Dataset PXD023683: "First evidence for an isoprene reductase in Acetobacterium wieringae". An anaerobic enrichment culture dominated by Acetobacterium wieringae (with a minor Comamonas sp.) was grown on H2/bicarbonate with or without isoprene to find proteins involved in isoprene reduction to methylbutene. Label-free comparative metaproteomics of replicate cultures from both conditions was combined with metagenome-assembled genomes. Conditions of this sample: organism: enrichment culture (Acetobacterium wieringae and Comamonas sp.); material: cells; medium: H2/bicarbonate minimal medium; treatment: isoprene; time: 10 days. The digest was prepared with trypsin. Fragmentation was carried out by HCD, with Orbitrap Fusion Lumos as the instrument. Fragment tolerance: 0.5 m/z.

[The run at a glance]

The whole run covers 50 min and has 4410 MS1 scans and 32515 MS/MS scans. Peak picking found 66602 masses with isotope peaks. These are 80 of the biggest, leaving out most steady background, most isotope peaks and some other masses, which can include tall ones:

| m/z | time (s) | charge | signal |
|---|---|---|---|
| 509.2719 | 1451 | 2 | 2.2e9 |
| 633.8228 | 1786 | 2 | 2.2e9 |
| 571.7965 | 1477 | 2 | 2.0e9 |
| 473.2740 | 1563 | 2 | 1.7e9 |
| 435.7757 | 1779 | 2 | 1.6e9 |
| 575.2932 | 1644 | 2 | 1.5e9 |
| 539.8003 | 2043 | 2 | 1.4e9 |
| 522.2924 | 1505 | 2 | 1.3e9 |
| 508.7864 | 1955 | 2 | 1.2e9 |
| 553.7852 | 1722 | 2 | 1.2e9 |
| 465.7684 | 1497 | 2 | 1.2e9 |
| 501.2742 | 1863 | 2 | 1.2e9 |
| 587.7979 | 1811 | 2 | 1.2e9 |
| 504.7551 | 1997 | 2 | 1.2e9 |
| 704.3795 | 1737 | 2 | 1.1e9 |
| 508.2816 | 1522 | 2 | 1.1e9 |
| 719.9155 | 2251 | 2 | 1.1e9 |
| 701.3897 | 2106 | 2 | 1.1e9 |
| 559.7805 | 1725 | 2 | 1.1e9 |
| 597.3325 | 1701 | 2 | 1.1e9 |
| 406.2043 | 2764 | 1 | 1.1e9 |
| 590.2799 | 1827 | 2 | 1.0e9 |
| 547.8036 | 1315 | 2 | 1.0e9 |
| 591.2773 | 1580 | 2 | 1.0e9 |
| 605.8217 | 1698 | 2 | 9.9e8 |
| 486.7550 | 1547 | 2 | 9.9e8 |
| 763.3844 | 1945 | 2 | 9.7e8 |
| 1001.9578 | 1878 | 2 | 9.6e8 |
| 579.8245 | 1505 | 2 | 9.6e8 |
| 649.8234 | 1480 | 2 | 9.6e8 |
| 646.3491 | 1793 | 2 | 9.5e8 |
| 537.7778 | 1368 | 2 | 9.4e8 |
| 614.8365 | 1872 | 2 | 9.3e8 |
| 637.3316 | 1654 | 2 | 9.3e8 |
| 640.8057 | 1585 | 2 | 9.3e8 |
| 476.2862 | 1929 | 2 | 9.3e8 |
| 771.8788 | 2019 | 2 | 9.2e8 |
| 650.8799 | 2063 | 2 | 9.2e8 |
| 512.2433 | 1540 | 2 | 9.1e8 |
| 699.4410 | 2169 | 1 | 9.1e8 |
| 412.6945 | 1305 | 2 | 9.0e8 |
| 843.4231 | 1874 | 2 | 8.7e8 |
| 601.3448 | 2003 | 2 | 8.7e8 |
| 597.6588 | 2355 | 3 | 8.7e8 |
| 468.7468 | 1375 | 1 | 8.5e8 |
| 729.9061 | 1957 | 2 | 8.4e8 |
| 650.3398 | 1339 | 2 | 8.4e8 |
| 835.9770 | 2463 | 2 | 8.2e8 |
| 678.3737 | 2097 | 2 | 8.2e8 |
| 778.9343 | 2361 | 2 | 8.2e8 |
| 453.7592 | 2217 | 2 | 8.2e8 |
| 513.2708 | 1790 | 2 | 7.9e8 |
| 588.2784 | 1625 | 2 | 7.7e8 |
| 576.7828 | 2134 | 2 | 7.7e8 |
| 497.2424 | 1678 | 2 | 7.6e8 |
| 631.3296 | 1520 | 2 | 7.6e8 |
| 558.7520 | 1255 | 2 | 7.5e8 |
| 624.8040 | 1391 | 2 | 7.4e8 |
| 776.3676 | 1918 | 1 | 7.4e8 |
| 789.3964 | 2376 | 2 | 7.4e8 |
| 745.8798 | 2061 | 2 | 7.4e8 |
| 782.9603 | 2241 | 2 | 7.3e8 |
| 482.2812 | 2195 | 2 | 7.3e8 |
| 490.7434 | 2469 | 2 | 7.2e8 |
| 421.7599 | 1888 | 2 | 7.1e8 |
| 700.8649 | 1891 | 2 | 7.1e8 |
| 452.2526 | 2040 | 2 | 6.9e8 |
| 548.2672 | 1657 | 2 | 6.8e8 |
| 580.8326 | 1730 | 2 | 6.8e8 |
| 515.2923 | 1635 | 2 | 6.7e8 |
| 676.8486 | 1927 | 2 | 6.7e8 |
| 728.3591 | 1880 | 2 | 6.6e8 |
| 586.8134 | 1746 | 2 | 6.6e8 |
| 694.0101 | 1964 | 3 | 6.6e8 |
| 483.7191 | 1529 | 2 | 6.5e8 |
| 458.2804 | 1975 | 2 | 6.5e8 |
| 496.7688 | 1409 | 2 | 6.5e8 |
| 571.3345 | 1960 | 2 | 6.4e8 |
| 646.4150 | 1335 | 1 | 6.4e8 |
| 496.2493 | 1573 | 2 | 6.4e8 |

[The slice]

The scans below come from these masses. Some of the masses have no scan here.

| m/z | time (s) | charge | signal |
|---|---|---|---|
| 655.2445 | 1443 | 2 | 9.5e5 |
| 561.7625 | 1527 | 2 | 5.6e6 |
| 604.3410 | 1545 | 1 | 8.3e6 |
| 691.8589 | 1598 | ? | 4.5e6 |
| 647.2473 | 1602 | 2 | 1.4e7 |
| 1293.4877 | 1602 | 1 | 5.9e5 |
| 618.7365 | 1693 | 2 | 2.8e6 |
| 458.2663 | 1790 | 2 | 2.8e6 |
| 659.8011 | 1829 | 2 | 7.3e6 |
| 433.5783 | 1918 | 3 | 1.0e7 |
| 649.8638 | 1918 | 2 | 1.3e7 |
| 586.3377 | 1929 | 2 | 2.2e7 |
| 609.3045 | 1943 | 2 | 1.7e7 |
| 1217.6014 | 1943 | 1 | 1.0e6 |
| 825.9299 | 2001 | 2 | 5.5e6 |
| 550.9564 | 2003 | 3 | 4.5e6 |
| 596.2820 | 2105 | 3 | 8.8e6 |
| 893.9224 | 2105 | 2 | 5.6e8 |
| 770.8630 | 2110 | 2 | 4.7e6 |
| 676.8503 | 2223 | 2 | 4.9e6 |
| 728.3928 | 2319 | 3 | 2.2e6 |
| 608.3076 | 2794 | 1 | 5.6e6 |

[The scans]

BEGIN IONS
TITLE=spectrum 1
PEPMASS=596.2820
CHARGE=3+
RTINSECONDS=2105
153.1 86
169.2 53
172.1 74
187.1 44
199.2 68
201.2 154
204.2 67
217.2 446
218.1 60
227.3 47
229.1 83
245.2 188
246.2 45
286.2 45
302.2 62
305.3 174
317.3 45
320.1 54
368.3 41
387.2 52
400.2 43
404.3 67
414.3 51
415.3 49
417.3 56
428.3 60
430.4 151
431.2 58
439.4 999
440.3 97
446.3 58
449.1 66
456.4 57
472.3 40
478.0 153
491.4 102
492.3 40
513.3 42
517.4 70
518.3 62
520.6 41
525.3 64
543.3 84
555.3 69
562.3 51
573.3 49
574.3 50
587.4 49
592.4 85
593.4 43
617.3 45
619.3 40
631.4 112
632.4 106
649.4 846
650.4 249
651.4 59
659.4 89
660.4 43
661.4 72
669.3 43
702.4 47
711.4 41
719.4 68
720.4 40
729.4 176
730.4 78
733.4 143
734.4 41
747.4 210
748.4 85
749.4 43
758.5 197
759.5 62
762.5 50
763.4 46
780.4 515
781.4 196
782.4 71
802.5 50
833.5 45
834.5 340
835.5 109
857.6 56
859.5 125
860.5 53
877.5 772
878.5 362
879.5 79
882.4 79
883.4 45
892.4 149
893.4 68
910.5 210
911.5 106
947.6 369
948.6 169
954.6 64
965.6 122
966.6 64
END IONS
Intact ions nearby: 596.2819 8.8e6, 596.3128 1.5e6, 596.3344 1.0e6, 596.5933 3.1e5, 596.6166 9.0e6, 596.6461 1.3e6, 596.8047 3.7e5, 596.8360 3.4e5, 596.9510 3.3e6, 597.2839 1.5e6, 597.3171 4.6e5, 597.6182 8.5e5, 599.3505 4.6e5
Peak annotations:
| m/z | ion |
|---|---|
| 204.2 | y2 +GK |
| 305.3 | y3 +T |
| 153.1 | y3 2+ |
| 404.3 | y4 +V |
| 491.4 | y5 +S |
| 592.4 | y6 +T |
| 649.4 | y7 +G |
| 780.4 | y8 +M |
| 877.5 | y9 +P |
| 439.4 | y9 2+ |
| 428.3 | b5 |
| 543.3 | b6 +D |
| 747.4 | b8 +FG |
| 910.5 | b9 +Y |
| 187.1 | y2-NH3 |
| 631.4 | y7-H2O |
| 762.5 | y8-H2O |
| 859.5 | y9-H2O |
| 430.4 | y9-H2O 2+ |
| 525.3 | b6-H2O |
| 729.4 | b8-H2O |
| 892.4 | b9-H2O |
| 492.3 | y5 M+1 |
| 593.4 | y6 M+1 |
| 650.4 | y7 M+1 |
| 730.4 | b8-H2O M+1 |
| 748.4 | b8 M+1 |
| 781.4 | y8 M+1 |
| 878.5 | y9 M+1 |
| 893.4 | b9-H2O M+1 |
| 911.5 | b9 M+1 |
Suggested sequence: AGLGEDFGYPMGTSVTGK
Match confidence: secure, 99%
Other candidates: none

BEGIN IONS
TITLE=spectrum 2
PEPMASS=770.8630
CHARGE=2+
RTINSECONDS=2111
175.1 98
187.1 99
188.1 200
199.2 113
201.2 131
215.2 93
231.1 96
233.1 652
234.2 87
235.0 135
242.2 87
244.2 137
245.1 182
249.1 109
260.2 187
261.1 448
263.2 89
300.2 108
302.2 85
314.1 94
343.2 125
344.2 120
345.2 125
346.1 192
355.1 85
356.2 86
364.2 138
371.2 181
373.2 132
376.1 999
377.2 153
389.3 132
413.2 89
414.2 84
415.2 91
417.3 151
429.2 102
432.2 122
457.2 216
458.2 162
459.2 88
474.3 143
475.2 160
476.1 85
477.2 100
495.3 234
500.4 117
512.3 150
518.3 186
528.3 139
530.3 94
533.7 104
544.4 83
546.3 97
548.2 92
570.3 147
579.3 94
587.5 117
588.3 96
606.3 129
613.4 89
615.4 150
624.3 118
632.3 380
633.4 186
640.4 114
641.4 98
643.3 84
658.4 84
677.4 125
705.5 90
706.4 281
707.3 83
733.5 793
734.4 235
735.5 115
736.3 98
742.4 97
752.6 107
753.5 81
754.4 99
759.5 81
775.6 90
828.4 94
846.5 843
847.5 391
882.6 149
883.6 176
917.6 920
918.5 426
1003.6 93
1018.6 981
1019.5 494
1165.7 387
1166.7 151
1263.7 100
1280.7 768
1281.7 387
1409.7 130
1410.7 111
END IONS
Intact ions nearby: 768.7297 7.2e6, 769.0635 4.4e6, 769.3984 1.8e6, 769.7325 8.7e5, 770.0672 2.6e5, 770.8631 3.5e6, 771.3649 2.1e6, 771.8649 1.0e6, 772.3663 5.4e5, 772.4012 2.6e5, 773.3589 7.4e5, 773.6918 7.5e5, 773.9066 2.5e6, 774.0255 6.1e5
Peak annotations:
| m/z | ion |
|---|---|
| 260.2 | y2 +LK |
| 389.3 | y3 +E |
| 518.3 | y4 +E |
| 632.3 | y5 +N |
| 733.5 | y6 +T |
| 846.5 | y7 +L |
| 917.6 | y8 +A |
| 1018.6 | y9 +T |
| 1165.7 | y10 +F |
| 1280.7 | y11 +D |
| 1409.7 | y12 +E |
| 705.5 | y12 2+ |
| 261.1 | b2 +ME |
| 376.1 | b3 +D |
| 624.3 | b5 +FT |
| 242.2 | y2-H2O |
| 371.2 | y3-H2O |
| 828.4 | y7-H2O |
| 606.3 | b5-H2O |
| 677.4 | b6-H2O |
| 233.1 | a2 |
| 495.3 | a4 |
| 377.2 | b3 M+1 |
| 633.4 | y5 M+1 |
| 734.4 | y6 M+1 |
| 847.5 | y7 M+1 |
| 918.5 | y8 M+1 |
| 1019.5 | y9 M+1 |
| 1166.7 | y10 M+1 |
| 1281.7 | y11 M+1 |
| 1410.7 | y12 M+1 |
Suggested sequence: MEDFTALTNEELK
Match confidence: secure, 99%
Other candidates: none

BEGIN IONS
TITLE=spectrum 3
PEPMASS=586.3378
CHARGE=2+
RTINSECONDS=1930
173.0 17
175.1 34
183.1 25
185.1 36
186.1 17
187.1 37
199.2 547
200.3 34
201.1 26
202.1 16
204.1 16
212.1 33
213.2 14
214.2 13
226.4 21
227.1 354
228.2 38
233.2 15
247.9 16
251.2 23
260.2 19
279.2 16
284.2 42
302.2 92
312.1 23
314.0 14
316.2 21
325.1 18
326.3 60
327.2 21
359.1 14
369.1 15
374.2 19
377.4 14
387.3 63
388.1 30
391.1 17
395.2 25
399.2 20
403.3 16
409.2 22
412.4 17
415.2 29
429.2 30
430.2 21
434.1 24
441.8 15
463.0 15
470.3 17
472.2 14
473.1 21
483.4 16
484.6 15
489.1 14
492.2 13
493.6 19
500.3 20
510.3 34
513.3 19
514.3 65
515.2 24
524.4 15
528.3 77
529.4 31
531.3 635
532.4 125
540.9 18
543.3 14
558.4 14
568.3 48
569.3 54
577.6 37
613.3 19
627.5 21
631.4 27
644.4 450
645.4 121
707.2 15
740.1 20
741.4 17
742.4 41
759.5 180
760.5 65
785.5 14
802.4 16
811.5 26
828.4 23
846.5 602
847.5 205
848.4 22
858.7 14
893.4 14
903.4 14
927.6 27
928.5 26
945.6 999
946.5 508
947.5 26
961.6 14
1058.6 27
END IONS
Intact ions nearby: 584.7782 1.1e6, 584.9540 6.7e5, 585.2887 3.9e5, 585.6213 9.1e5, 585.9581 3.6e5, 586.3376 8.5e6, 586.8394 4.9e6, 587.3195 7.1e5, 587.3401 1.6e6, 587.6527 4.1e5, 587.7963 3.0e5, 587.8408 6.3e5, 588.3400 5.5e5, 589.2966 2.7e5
Peak annotations:
| m/z | ion |
|---|---|
| 175.1 | y1 +R |
| 531.3 | y5 |
| 644.4 | y6 +I |
| 759.5 | y7 +D |
| 846.5 | y8 +S |
| 945.6 | y9 +V |
| 1058.6 | y10 +I |
| 227.1 | b2 +LI |
| 326.3 | b3 +V |
| 528.3 | b5 +SD |
| 514.3 | y5-NH3 |
| 627.5 | y6-NH3 |
| 742.4 | y7-NH3 |
| 828.4 | y8-H2O |
| 927.6 | y9-H2O |
| 510.3 | b5-H2O |
| 199.2 | a2 |
| 515.2 | y5-NH3 M+1 |
| 529.4 | b5 M+1 |
| 532.4 | y5 M+1 |
| 645.4 | y6 M+1 |
| 760.5 | y7 M+1 |
| 847.5 | y8 M+1 |
| 946.5 | y9 M+1 |
Suggested sequence: LIVSDIPGTTR
Match confidence: secure, 99%
Other candidates: none

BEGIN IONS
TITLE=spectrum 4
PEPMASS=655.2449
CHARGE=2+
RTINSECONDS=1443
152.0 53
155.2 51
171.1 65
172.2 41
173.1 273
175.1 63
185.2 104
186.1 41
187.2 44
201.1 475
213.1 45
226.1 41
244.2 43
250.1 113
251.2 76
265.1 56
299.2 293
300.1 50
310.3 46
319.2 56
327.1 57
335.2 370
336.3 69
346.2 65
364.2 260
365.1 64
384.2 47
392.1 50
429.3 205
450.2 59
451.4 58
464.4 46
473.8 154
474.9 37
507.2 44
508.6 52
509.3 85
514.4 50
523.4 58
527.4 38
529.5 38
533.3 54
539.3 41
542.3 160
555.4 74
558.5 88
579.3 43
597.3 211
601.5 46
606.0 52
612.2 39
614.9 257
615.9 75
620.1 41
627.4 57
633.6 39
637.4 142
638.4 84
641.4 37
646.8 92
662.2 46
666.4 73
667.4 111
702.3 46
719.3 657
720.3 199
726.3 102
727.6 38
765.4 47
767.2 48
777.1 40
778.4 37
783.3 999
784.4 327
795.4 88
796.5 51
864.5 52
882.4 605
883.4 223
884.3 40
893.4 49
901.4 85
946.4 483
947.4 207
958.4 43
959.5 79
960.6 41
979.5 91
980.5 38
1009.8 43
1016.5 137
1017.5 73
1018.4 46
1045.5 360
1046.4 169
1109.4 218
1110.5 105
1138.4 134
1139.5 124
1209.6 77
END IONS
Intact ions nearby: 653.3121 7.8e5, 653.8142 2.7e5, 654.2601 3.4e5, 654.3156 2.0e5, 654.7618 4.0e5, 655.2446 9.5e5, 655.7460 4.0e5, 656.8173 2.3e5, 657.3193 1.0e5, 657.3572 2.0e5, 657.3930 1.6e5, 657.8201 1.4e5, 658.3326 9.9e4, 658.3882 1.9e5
Peak annotations:
| m/z | ion |
|---|---|
| 175.1 | y1 +R |
| 335.2 | y2 +C[Carbamidomethyl] |
| 450.2 | y3 +D |
| 597.3 | y4 +M[Oxidation] |
| 726.3 | y5 +E |
| 783.3 | y6 +G |
| 392.1 | y6 2+ |
| 946.4 | y7 +Y |
| 473.8 | y7 2+ |
| 1109.4 | y8 +Y |
| 201.1 | b2 +AE |
| 364.2 | b3 +Y |
| 527.4 | b4 +Y |
| 579.3 | y4-H2O |
| 765.4 | y6-H2O |
| 346.2 | b3-H2O |
| 509.3 | b4-H2O |
| 173.1 | a2 |
| 365.1 | b3 M+1 |
| 784.4 | y6 M+1 |
| 947.4 | y7 M+1 |
| 1110.5 | y8 M+1 |
Suggested sequence: AEYYGEM[Oxidation]DC[Carbamidomethyl]R
Match confidence: secure, 99%
Other candidates: none

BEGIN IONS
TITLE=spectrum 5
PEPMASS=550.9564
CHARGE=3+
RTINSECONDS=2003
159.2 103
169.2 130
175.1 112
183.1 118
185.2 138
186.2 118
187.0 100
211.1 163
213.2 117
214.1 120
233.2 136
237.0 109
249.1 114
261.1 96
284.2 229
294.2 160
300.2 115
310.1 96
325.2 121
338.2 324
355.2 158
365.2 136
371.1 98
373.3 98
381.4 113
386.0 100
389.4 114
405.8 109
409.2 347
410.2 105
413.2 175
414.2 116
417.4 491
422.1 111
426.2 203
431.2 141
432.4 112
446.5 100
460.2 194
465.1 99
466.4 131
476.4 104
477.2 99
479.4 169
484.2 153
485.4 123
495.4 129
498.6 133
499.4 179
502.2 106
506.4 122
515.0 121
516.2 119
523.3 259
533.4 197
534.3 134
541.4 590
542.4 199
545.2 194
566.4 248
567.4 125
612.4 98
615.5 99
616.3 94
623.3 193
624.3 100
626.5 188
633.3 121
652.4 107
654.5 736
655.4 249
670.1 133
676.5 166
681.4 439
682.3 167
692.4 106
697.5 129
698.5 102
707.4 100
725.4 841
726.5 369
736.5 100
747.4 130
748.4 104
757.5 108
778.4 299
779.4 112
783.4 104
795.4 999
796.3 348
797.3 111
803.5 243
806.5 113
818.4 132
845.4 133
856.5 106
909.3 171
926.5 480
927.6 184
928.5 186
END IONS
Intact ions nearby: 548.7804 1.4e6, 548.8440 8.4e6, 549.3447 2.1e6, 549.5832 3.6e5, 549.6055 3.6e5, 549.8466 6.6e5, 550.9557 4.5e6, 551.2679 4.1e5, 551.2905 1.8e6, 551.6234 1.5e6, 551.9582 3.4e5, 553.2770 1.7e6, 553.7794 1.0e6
Peak annotations:
| m/z | ion |
|---|---|
| 294.2 | y2 +FK |
| 365.2 | y3 +A |
| 566.4 | y5 +SN |
| 681.4 | y6 +D |
| 795.4 | y7 +N |
| 926.5 | y8 +M |
| 499.4 | y9 2+ +A |
| 355.2 | b3 +KIL |
| 541.4 | b5 +AD |
| 654.5 | b6 +L |
| 725.4 | b7 +A |
| 856.5 | b8 +M |
| 523.3 | b5-H2O |
| 542.4 | b5 M+1 |
| 567.4 | y5 M+1 |
| 655.4 | b6 M+1 |
| 682.3 | y6 M+1 |
| 726.5 | b7 M+1 |
| 796.3 | y7 M+1 |
| 927.6 | y8 M+1 |
Suggested sequence: KILADLAMNDSNAFK
Match confidence: secure, 99%
Other candidates: none

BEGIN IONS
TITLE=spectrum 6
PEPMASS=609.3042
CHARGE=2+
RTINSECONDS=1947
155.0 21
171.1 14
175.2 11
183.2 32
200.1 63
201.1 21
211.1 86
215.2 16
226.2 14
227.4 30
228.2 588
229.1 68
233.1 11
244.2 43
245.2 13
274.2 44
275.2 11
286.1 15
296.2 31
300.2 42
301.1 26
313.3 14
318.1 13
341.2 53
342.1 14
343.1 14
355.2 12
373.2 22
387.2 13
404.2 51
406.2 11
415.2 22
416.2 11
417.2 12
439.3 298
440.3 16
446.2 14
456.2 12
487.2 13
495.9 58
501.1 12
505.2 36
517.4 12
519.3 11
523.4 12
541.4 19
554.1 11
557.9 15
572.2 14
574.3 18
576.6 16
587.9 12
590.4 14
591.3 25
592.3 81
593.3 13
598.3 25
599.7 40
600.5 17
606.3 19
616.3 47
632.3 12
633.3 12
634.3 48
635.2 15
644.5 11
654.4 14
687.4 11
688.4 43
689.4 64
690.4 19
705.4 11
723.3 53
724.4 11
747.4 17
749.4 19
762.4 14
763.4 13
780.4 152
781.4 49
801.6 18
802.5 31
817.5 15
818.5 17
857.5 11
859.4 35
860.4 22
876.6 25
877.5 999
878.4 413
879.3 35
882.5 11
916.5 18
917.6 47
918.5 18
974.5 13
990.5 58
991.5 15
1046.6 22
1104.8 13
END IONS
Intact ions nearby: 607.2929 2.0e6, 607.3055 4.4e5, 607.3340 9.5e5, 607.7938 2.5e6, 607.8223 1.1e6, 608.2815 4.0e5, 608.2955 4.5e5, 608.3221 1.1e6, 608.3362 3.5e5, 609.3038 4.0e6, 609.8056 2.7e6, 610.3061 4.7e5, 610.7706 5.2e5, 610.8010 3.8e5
Peak annotations:
| m/z | ion |
|---|---|
| 244.2 | y2 +PK |
| 404.2 | y3 +C[Carbamidomethyl] |
| 505.2 | y4 +T |
| 592.3 | y5 +S |
| 723.3 | y6 +M |
| 780.4 | y7 +G |
| 877.5 | y8 +P |
| 439.3 | y8 2+ |
| 990.5 | y9 +I |
| 495.9 | y9 2+ |
| 228.2 | b2 +LN |
| 341.2 | b3 +I |
| 859.4 | y8-H2O |
| 211.1 | b2-NH3 |
| 200.1 | a2 |
| 593.3 | y5 M+1 |
| 724.4 | y6 M+1 |
| 781.4 | y7 M+1 |
| 878.4 | y8 M+1 |
| 991.5 | y9 M+1 |
Suggested sequence: LNIPGMSTC[Carbamidomethyl]PK
Match confidence: secure, 99%
Other candidates: none

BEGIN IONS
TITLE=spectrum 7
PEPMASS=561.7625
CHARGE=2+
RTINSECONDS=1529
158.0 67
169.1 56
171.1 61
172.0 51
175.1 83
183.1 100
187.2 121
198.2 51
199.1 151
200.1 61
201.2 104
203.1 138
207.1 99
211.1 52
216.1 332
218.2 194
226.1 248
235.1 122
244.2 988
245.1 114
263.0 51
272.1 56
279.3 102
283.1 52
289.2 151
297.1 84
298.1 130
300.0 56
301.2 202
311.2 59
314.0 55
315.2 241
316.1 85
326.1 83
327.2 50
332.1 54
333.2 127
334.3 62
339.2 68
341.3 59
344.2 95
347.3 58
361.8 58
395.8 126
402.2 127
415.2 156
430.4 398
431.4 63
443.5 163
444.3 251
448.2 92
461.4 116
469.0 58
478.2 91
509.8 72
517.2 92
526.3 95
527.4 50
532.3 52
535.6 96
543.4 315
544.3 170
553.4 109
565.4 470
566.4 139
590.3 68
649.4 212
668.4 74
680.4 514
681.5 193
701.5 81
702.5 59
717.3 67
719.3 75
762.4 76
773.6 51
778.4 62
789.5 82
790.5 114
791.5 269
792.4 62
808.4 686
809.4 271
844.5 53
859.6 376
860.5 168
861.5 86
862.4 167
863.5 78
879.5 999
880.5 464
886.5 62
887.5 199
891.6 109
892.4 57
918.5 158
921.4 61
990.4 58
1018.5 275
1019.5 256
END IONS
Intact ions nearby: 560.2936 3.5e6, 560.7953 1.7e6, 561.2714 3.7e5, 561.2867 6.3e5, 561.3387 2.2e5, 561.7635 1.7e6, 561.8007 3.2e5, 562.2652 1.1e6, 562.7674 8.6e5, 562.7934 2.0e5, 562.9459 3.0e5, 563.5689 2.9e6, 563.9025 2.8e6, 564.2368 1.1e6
Peak annotations:
| m/z | ion |
|---|---|
| 175.1 | y1 +R |
| 289.2 | y2 +N |
| 402.2 | y3 +I |
| 565.4 | y4 +Y |
| 680.4 | y5 +D |
| 808.4 | y6 +Q |
| 879.5 | y7 +A |
| 244.2 | b2 +NE |
| 315.2 | b3 +A |
| 272.1 | y2-NH3 |
| 790.5 | y6-H2O |
| 791.5 | y6-NH3 |
| 226.1 | b2-H2O |
| 297.1 | b3-H2O |
| 298.1 | b3-NH3 |
| 216.1 | a2 |
| 415.2 | a4 |
| 566.4 | y4 M+1 |
| 681.5 | y5 M+1 |
| 792.4 | y6-NH3 M+1 |
| 809.4 | y6 M+1 |
| 880.5 | y7 M+1 |
Suggested sequence: NEAQDYINR
Match confidence: secure, 99%
Other candidates: none

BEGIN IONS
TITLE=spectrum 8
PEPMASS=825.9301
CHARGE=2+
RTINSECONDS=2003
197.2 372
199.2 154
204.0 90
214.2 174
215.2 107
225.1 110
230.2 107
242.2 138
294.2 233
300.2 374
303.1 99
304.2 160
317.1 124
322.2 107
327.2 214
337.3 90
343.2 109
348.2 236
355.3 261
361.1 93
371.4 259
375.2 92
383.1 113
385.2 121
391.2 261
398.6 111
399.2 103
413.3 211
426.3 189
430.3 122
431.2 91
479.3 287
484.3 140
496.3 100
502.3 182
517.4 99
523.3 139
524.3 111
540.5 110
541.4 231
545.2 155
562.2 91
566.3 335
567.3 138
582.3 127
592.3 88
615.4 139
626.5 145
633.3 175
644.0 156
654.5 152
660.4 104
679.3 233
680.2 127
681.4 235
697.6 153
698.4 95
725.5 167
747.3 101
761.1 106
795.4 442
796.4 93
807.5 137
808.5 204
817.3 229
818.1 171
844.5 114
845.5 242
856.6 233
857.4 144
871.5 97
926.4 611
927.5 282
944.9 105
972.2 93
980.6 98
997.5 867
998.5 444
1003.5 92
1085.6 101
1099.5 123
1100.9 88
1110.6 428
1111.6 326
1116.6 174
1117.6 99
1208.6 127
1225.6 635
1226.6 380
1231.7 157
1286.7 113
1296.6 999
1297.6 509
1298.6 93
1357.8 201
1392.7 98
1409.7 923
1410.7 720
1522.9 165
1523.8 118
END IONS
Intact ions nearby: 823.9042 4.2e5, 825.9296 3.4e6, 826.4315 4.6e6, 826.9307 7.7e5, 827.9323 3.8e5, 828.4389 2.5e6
The same neutral mass as scan 5, in a different charge state and at about the same time. Shared peaks include scan 5's b6, b7, b8, y2, y5, y6, y7 and y8.
Peak annotations:
| m/z | ion |
|---|---|
| 294.2 | y2 +FK |
| 479.3 | y4 +NA |
| 566.3 | y5 +S |
| 681.4 | y6 +D |
| 795.4 | y7 +N |
| 926.4 | y8 +M |
| 997.5 | y9 +A |
| 1110.6 | y10 +L |
| 1225.6 | y11 +D |
| 1296.6 | y12 +A |
| 1409.7 | y13 +L |
| 1522.9 | y14 +I |
| 242.2 | b2 +KI |
| 355.3 | b3 +L |
| 426.3 | b4 +A |
| 541.4 | b5 +D |
| 654.5 | b6 +L |
| 725.5 | b7 +A |
| 856.6 | b8 +M |
| 1085.6 | b10 +ND |
| 1286.7 | b12 +SN |
| 1357.8 | b13 +A |
| 1208.6 | y11-NH3 |
| 1392.7 | y13-NH3 |
| 337.3 | b3-H2O |
| 523.3 | b5-H2O |
| 214.2 | a2 |
| 327.2 | a3 |
| 626.5 | a6 |
| 567.3 | y5 M+1 |
| 796.4 | y7 M+1 |
| 927.5 | y8 M+1 |
| 998.5 | y9 M+1 |
| 1111.6 | y10 M+1 |
| 1226.6 | y11 M+1 |
| 1297.6 | y12 M+1 |
| 1410.7 | y13 M+1 |
| 1523.8 | y14 M+1 |
Suggested sequence: KILADLAMNDSNAFK
Match confidence: secure, 99%
Other candidates: none

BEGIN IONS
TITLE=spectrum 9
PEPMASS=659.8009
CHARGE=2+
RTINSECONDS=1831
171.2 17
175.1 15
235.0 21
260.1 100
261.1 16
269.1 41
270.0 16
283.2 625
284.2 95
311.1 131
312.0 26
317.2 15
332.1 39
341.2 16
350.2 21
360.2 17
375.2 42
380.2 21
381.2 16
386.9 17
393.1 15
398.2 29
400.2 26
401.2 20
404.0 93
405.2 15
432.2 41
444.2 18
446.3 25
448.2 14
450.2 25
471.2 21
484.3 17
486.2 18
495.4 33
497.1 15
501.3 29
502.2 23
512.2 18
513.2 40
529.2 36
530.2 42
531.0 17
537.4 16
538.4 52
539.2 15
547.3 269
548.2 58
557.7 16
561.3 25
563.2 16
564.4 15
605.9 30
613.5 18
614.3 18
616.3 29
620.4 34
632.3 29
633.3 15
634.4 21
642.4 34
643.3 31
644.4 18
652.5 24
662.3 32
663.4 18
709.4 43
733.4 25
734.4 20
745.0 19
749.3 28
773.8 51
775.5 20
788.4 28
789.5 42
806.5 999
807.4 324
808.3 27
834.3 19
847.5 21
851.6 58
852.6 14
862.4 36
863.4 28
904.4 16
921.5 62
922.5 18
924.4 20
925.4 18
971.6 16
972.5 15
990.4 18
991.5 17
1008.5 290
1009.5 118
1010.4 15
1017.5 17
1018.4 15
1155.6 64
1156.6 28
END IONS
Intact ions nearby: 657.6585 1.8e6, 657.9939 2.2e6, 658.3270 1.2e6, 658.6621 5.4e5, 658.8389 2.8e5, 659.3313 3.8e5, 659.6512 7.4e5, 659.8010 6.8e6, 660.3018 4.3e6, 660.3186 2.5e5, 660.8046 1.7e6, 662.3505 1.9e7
Peak annotations:
| m/z | ion |
|---|---|
| 260.1 | y2 +IK |
| 375.2 | y3 +D |
| 538.4 | y4 +Y |
| 652.5 | y5 +N |
| 709.4 | y6 +G |
| 806.5 | y7 +P |
| 404.0 | y7 2+ |
| 921.5 | y8 +D |
| 1008.5 | y9 +S |
| 311.1 | b2 +YF |
| 398.2 | b3 +S |
| 513.2 | b4 +D |
| 634.4 | y5-H2O |
| 788.4 | y7-H2O |
| 789.5 | y7-NH3 |
| 380.2 | b3-H2O |
| 495.4 | b4-H2O |
| 283.2 | a2 |
| 539.2 | y4 M+1 |
| 807.4 | y7 M+1 |
| 922.5 | y8 M+1 |
| 1009.5 | y9 M+1 |
Suggested sequence: YFSDPGNYDIK
Match confidence: secure, 99%
Other candidates: none

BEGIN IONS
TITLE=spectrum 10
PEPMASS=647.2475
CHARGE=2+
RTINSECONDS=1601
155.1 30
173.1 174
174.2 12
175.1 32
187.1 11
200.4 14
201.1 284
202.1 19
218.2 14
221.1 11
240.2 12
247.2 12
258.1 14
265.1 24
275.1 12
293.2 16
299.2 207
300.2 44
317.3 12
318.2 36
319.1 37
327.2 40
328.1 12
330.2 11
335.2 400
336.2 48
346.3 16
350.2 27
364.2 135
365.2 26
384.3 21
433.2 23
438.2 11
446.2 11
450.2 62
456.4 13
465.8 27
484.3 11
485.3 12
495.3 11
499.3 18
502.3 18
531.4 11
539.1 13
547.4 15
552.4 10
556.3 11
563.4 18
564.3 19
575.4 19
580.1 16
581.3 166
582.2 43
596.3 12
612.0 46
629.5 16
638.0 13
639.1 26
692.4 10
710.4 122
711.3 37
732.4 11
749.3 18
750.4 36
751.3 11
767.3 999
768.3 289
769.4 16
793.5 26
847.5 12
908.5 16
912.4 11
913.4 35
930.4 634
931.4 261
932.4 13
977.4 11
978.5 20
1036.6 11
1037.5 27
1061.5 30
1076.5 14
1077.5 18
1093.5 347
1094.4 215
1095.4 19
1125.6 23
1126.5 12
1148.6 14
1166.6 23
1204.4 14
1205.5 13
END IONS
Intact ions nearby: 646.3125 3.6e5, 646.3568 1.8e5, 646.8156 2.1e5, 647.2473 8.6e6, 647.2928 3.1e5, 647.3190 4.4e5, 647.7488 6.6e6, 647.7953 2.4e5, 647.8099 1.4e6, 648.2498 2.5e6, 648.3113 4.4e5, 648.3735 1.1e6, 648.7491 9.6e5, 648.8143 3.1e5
Against scan 4, the neutral mass is about 15.99 Da lighter. Recurring here: that scan's b2, b3, y1, y2 and y3. Shifted by that mass, divided by the ion's charge: scan 4's y4 to 581.3, y5 to 710.4, y6 to 767.3, y6 2+ to 384.3, y7 to 930.4.
Peak annotations:
| m/z | ion |
|---|---|
| 175.1 | y1 +R |
| 335.2 | y2 +C[Carbamidomethyl] |
| 450.2 | y3 +D |
| 581.3 | y4 +M |
| 710.4 | y5 +E |
| 767.3 | y6 +G |
| 384.3 | y6 2+ |
| 930.4 | y7 +Y |
| 465.8 | y7 2+ |
| 1093.5 | y8 +Y |
| 612.0 | y9 2+ +E |
| 201.1 | b2 +AE |
| 364.2 | b3 +Y |
| 318.2 | y2-NH3 |
| 433.2 | y3-NH3 |
| 750.4 | y6-NH3 |
| 913.4 | y7-NH3 |
| 173.1 | a2 |
| 365.2 | b3 M+1 |
| 582.2 | y4 M+1 |
| 711.3 | y5 M+1 |
| 751.3 | y6-NH3 M+1 |
| 768.3 | y6 M+1 |
| 931.4 | y7 M+1 |
| 1094.4 | y8 M+1 |
Suggested sequence: AEYYGEMDC[Carbamidomethyl]R
Match confidence: secure, 99%
Other candidates: none

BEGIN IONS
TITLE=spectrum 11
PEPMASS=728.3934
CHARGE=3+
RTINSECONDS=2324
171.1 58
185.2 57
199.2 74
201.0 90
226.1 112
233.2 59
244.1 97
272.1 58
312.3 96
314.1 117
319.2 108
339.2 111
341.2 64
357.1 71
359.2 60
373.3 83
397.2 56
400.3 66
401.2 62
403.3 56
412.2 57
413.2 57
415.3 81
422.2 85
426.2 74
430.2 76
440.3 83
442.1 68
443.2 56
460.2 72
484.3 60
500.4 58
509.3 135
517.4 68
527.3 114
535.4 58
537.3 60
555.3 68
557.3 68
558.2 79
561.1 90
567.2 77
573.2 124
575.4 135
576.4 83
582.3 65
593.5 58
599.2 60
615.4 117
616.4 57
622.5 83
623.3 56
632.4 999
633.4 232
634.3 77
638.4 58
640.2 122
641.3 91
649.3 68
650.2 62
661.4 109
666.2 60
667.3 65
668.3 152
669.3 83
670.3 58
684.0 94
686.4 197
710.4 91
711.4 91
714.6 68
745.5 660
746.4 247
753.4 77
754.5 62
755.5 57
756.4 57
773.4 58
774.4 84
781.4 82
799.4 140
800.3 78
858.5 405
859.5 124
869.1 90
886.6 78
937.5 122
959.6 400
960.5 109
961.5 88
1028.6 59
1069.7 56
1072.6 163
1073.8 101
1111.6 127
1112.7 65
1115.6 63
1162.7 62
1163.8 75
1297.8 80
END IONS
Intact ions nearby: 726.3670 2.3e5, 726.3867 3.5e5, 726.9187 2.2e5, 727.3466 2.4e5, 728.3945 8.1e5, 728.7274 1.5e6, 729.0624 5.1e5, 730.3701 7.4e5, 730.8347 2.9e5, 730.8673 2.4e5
Peak annotations:
| m/z | ion |
|---|---|
| 319.2 | y3 +GSR |
| 575.4 | y5 +QQ |
| 632.4 | y6 +G |
| 745.5 | y7 +L |
| 373.3 | y7 2+ |
| 858.5 | y8 +L |
| 959.6 | y9 +T |
| 1072.6 | y10 +L |
| 1297.8 | y12 +PQ |
| 649.3 | y12 2+ |
| 357.1 | b3 +IDQ |
| 573.2 | b5 +DT |
| 686.4 | b6 +I |
| 799.4 | b7 +I |
| 886.6 | b8 +S |
| 1111.6 | b10 +PQ |
| 869.1 | b16 2+ |
| 557.3 | y5-H2O |
| 615.4 | y6-NH3 |
| 684.0 | y13-H2O 2+ |
| 339.2 | b3-H2O |
| 555.3 | b5-H2O |
| 668.3 | b6-H2O |
| 781.4 | b7-H2O |
| 616.4 | y6-NH3 M+1 |
| 633.4 | y6 M+1 |
| 746.4 | y7 M+1 |
| 800.3 | b7 M+1 |
| 859.5 | y8 M+1 |
| 960.5 | y9 M+1 |
| 1073.8 | y10 M+1 |
| 1112.7 | b10 M+1 |
Suggested sequence: IDQDTIISPQLTLLGQQGSR
Match confidence: secure, 99%
Other candidates: none

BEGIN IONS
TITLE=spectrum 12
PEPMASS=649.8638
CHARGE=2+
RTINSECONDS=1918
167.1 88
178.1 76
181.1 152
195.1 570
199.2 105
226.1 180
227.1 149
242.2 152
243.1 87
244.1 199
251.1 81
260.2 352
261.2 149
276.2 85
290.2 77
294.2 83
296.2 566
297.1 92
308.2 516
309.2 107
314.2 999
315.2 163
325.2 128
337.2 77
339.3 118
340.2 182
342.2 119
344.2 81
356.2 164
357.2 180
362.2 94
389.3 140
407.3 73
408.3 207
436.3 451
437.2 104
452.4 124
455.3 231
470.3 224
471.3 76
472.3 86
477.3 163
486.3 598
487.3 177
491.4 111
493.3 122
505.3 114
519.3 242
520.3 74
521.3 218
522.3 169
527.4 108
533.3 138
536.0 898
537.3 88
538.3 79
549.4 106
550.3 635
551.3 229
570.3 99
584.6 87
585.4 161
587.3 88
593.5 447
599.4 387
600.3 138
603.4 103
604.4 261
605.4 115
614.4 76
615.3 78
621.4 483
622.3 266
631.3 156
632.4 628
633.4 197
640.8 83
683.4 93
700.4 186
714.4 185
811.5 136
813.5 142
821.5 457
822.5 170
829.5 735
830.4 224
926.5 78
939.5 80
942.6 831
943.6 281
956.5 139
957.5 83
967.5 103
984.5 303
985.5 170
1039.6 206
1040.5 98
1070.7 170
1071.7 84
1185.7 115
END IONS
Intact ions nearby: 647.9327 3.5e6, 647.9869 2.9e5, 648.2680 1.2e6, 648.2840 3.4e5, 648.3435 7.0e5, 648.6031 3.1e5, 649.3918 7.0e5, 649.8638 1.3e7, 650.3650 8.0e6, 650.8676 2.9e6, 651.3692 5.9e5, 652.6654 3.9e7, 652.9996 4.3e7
Peak annotations:
| m/z | ion |
|---|---|
| 260.2 | y2 +IK |
| 389.3 | y3 +E |
| 486.3 | y4 +P |
| 599.4 | y5 +L |
| 714.4 | y6 +D |
| 829.5 | y7 +D |
| 942.6 | y8 +L |
| 1070.7 | y9 +K |
| 536.0 | y9 2+ |
| 1185.7 | y10 +D |
| 593.5 | y10 2+ |
| 357.2 | b3 +IDK |
| 470.3 | b4 +L |
| 585.4 | b5 +D |
| 700.4 | b6 +D |
| 813.5 | b7 +L |
| 407.3 | b7 2+ |
| 1039.6 | b9 +PE |
| 242.2 | y2-H2O |
| 811.5 | y7-H2O |
| 339.3 | b3-H2O |
| 340.2 | b3-NH3 |
| 452.4 | b4-H2O |
| 683.4 | b6-NH3 |
| 471.3 | b4 M+1 |
| 487.3 | y4 M+1 |
| 600.3 | y5 M+1 |
| 830.4 | y7 M+1 |
| 943.6 | y8 M+1 |
| 1040.5 | b9 M+1 |
| 1071.7 | y9 M+1 |
Suggested sequence: IDKLDDLPEIK
Match confidence: secure, 99%
Other candidates: none

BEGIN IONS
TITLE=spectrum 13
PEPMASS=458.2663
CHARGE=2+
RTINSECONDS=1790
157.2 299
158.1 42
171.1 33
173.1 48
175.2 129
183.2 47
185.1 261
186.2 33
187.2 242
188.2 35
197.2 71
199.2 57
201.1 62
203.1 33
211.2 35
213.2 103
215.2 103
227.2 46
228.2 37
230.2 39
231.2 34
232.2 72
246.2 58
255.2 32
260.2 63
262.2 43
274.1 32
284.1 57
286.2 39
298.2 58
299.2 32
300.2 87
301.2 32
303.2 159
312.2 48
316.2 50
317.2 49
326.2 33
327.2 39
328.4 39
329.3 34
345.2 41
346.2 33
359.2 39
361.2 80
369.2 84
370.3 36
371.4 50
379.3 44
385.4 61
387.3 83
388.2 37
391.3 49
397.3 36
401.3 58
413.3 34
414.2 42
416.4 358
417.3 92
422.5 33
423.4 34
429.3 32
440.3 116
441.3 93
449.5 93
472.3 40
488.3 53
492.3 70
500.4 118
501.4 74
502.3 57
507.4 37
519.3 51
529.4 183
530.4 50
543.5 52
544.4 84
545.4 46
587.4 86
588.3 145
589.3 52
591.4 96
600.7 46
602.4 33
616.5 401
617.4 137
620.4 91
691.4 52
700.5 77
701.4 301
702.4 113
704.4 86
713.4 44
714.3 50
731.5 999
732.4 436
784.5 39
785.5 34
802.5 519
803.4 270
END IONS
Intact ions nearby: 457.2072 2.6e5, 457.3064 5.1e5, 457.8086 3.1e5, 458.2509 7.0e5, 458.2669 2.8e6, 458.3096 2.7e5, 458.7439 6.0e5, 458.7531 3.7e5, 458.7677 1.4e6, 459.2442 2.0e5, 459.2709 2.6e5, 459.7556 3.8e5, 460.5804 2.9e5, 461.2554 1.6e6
Peak annotations:
| m/z | ion |
|---|---|
| 175.2 | y1 +R |
| 232.2 | y2 +G |
| 303.2 | y3 +A |
| 416.4 | y4 +I |
| 529.4 | y5 +L |
| 616.5 | y6 +S |
| 731.5 | y7 +D |
| 802.5 | y8 +A |
| 185.1 | b2 +LA |
| 300.2 | b3 +D |
| 387.3 | b4 +S |
| 500.4 | b5 +L |
| 215.2 | y2-NH3 |
| 286.2 | y3-NH3 |
| 784.5 | y8-H2O |
| 369.2 | b4-H2O |
| 157.2 | a2 or y1-H2O |
| 449.5 | precursor-H2O 2+ |
| 417.3 | y4 M+1 |
| 530.4 | y5 M+1 |
| 617.4 | y6 M+1 |
| 732.4 | y7 M+1 |
| 803.4 | y8 M+1 |
Suggested sequence: LADSLIAGR
Match confidence: uncertain, 50%
Other candidates: IADSLLAGR [uncertain, 50%]
The I/L forms fit the peaks equally well.

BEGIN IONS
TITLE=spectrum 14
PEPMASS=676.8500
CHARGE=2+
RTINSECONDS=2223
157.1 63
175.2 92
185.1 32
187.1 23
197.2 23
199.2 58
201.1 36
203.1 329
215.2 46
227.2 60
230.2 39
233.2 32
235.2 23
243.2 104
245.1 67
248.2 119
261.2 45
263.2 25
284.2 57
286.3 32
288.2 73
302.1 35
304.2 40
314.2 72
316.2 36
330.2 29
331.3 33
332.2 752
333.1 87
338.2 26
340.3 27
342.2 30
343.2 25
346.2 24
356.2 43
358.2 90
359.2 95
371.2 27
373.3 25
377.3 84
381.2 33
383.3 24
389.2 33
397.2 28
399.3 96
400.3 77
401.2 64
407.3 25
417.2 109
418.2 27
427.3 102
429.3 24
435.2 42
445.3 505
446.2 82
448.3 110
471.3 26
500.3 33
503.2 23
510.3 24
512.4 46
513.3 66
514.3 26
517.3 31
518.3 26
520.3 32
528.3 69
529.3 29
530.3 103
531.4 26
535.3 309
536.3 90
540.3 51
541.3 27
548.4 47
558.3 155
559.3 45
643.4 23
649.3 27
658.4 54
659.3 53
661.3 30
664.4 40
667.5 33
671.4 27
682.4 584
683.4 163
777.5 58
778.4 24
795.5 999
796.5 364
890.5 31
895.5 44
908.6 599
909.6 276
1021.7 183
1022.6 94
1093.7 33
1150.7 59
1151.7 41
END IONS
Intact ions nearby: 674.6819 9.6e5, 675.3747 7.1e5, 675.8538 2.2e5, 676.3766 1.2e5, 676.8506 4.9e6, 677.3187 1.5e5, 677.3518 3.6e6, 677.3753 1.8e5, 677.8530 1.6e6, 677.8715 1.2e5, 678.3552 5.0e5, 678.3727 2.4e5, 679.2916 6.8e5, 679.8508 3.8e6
Peak annotations:
| m/z | ion |
|---|---|
| 248.2 | y2 +TK |
| 377.3 | y3 +E |
| 448.3 | y4 +A |
| 535.3 | y5 +S |
| 682.4 | y6 +F |
| 795.5 | y7 +L |
| 908.6 | y8 +I |
| 1021.7 | y9 +L |
| 1150.7 | y10 +E |
| 203.1 | b2 +SD |
| 332.2 | b3 +E |
| 445.3 | b4 +L |
| 558.3 | b5 +I |
| 671.4 | b6 +L |
| 230.2 | y2-H2O |
| 359.2 | y3-H2O |
| 517.3 | y5-H2O |
| 664.4 | y6-H2O |
| 777.5 | y7-H2O |
| 890.5 | y8-H2O |
| 185.1 | b2-H2O |
| 314.2 | b3-H2O |
| 427.3 | b4-H2O |
| 540.3 | b5-H2O |
| 175.2 | a2 |
| 304.2 | a3 |
| 417.2 | a4 |
| 530.3 | a5 |
| 446.2 | b4 M+1 |
| 536.3 | y5 M+1 |
| 559.3 | b5 M+1 |
| 683.4 | y6 M+1 |
| 796.5 | y7 M+1 |
| 909.6 | y8 M+1 |
| 1022.6 | y9 M+1 |
| 1151.7 | y10 M+1 |
Suggested sequence: SDELILFSAETK
Match confidence: secure, 99%
Other candidates: none

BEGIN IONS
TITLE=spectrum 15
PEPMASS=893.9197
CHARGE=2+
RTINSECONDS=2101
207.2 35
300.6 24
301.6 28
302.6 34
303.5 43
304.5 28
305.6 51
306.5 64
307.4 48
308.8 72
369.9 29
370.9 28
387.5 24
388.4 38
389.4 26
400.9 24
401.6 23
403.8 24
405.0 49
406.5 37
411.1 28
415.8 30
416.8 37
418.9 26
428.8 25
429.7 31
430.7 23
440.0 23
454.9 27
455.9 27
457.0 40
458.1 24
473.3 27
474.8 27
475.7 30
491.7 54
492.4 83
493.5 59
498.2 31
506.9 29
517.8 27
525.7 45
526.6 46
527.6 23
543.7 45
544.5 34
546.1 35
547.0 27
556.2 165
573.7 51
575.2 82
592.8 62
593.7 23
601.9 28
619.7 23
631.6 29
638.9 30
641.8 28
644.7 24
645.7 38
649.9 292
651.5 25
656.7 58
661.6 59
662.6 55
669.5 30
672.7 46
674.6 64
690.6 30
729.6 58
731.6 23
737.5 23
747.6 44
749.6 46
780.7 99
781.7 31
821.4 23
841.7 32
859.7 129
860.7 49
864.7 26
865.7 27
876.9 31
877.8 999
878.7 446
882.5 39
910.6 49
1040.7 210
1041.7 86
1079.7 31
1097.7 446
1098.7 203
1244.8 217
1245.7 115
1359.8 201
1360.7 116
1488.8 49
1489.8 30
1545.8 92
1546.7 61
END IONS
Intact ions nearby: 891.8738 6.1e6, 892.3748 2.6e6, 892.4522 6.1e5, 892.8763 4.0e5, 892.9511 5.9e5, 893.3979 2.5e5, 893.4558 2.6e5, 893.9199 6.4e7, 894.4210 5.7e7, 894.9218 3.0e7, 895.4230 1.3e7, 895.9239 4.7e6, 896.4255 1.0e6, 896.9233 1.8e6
The same neutral mass as scan 1, in a different charge state and at about the same time. Shared peaks include scan 1's b8, b9, y8 and y9.
Peak annotations:
| m/z | ion |
|---|---|
| 780.7 | y8 |
| 877.8 | y9 +P |
| 1040.7 | y10 +Y |
| 1097.7 | y11 +G |
| 1244.8 | y12 +F |
| 1359.8 | y13 +D |
| 1488.8 | y14 +E |
| 1545.8 | y15 +G |
| 690.6 | b7 |
| 747.6 | b8 +G |
| 910.6 | b9 +Y |
| 1079.7 | y11-H2O |
| 882.5 | a9 |
| 781.7 | y8 M+1 |
| 878.7 | y9 M+1 |
| 1041.7 | y10 M+1 |
| 1098.7 | y11 M+1 |
| 1245.7 | y12 M+1 |
| 1360.7 | y13 M+1 |
| 1489.8 | y14 M+1 |
| 1546.7 | y15 M+1 |
Suggested sequence: AGLGEDFGYPMGTSVTGK
Match confidence: secure, 99%
Other candidates: none

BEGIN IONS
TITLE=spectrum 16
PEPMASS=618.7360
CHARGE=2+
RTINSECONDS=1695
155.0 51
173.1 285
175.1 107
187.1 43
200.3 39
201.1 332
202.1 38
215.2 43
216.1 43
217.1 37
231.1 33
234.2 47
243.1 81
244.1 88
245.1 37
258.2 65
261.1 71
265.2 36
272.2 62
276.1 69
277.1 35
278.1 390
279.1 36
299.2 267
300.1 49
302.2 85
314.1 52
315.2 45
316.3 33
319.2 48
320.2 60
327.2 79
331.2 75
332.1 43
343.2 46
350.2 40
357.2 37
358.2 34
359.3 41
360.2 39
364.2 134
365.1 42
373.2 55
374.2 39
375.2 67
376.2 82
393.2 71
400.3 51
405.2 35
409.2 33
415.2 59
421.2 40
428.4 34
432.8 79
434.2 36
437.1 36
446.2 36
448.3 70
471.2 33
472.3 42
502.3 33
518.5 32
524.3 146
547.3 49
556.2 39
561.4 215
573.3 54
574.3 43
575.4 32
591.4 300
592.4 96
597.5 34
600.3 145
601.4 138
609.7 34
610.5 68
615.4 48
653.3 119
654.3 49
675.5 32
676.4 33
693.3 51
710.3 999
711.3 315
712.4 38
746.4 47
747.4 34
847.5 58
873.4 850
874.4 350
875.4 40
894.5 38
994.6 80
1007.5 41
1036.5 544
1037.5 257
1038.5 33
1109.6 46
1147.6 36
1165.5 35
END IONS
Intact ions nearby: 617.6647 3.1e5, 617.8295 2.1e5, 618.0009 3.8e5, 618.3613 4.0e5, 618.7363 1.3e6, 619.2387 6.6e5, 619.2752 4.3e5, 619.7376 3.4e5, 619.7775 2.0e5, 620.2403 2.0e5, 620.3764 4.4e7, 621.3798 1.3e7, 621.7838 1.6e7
Compared with scan 10, this peptide measures about 57.02 Da lighter. Shared peaks include scan 10's b2, b3 and y1. Shifted by that mass: that scan's y2 to 278.1, y3 to 393.2, y4 to 524.3, y5 to 653.3, y6 to 710.3.
Peak annotations:
| m/z | ion |
|---|---|
| 175.1 | y1 +R |
| 278.1 | y2 +C |
| 393.2 | y3 +D |
| 524.3 | y4 +M |
| 653.3 | y5 +E |
| 710.3 | y6 +G |
| 873.4 | y7 +Y |
| 1036.5 | y8 +Y |
| 1165.5 | y9 +E |
| 201.1 | b2 +AE |
| 364.2 | b3 +Y |
| 261.1 | y2-NH3 |
| 375.2 | y3-H2O |
| 376.2 | y3-NH3 |
| 693.3 | y6-NH3 |
| 173.1 | a2 |
| 365.1 | b3 M+1 |
| 654.3 | y5 M+1 |
| 711.3 | y6 M+1 |
| 874.4 | y7 M+1 |
| 1037.5 | y8 M+1 |
Suggested sequence: AEYYGEMDCR
Match confidence: secure, 99%
Other candidates: none

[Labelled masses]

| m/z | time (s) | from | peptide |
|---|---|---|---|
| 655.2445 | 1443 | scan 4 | AEYYGEM[Oxidation]DC[Carbamidomethyl]R |
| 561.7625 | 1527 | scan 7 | NEAQDYINR |
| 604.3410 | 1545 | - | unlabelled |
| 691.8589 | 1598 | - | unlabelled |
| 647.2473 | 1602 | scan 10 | AEYYGEMDC[Carbamidomethyl]R |
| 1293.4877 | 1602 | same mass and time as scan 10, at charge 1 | AEYYGEMDC[Carbamidomethyl]R |
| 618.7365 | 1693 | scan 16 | AEYYGEMDCR |
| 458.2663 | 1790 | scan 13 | LADSLIAGR (I or L uncertain) |
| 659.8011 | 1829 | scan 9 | YFSDPGNYDIK |
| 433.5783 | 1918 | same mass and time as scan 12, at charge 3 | IDKLDDLPEIK |
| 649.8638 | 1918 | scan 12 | IDKLDDLPEIK |
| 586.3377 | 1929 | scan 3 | LIVSDIPGTTR |
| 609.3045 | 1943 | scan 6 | LNIPGMSTC[Carbamidomethyl]PK |
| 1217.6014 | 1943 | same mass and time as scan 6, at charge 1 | LNIPGMSTC[Carbamidomethyl]PK |
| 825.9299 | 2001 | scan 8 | KILADLAMNDSNAFK |
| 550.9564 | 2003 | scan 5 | KILADLAMNDSNAFK |
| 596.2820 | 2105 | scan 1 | AGLGEDFGYPMGTSVTGK |
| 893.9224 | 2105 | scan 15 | AGLGEDFGYPMGTSVTGK |
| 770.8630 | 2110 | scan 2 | MEDFTALTNEELK |
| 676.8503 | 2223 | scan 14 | SDELILFSAETK |
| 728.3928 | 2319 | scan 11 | IDQDTIISPQLTLLGQQGSR |
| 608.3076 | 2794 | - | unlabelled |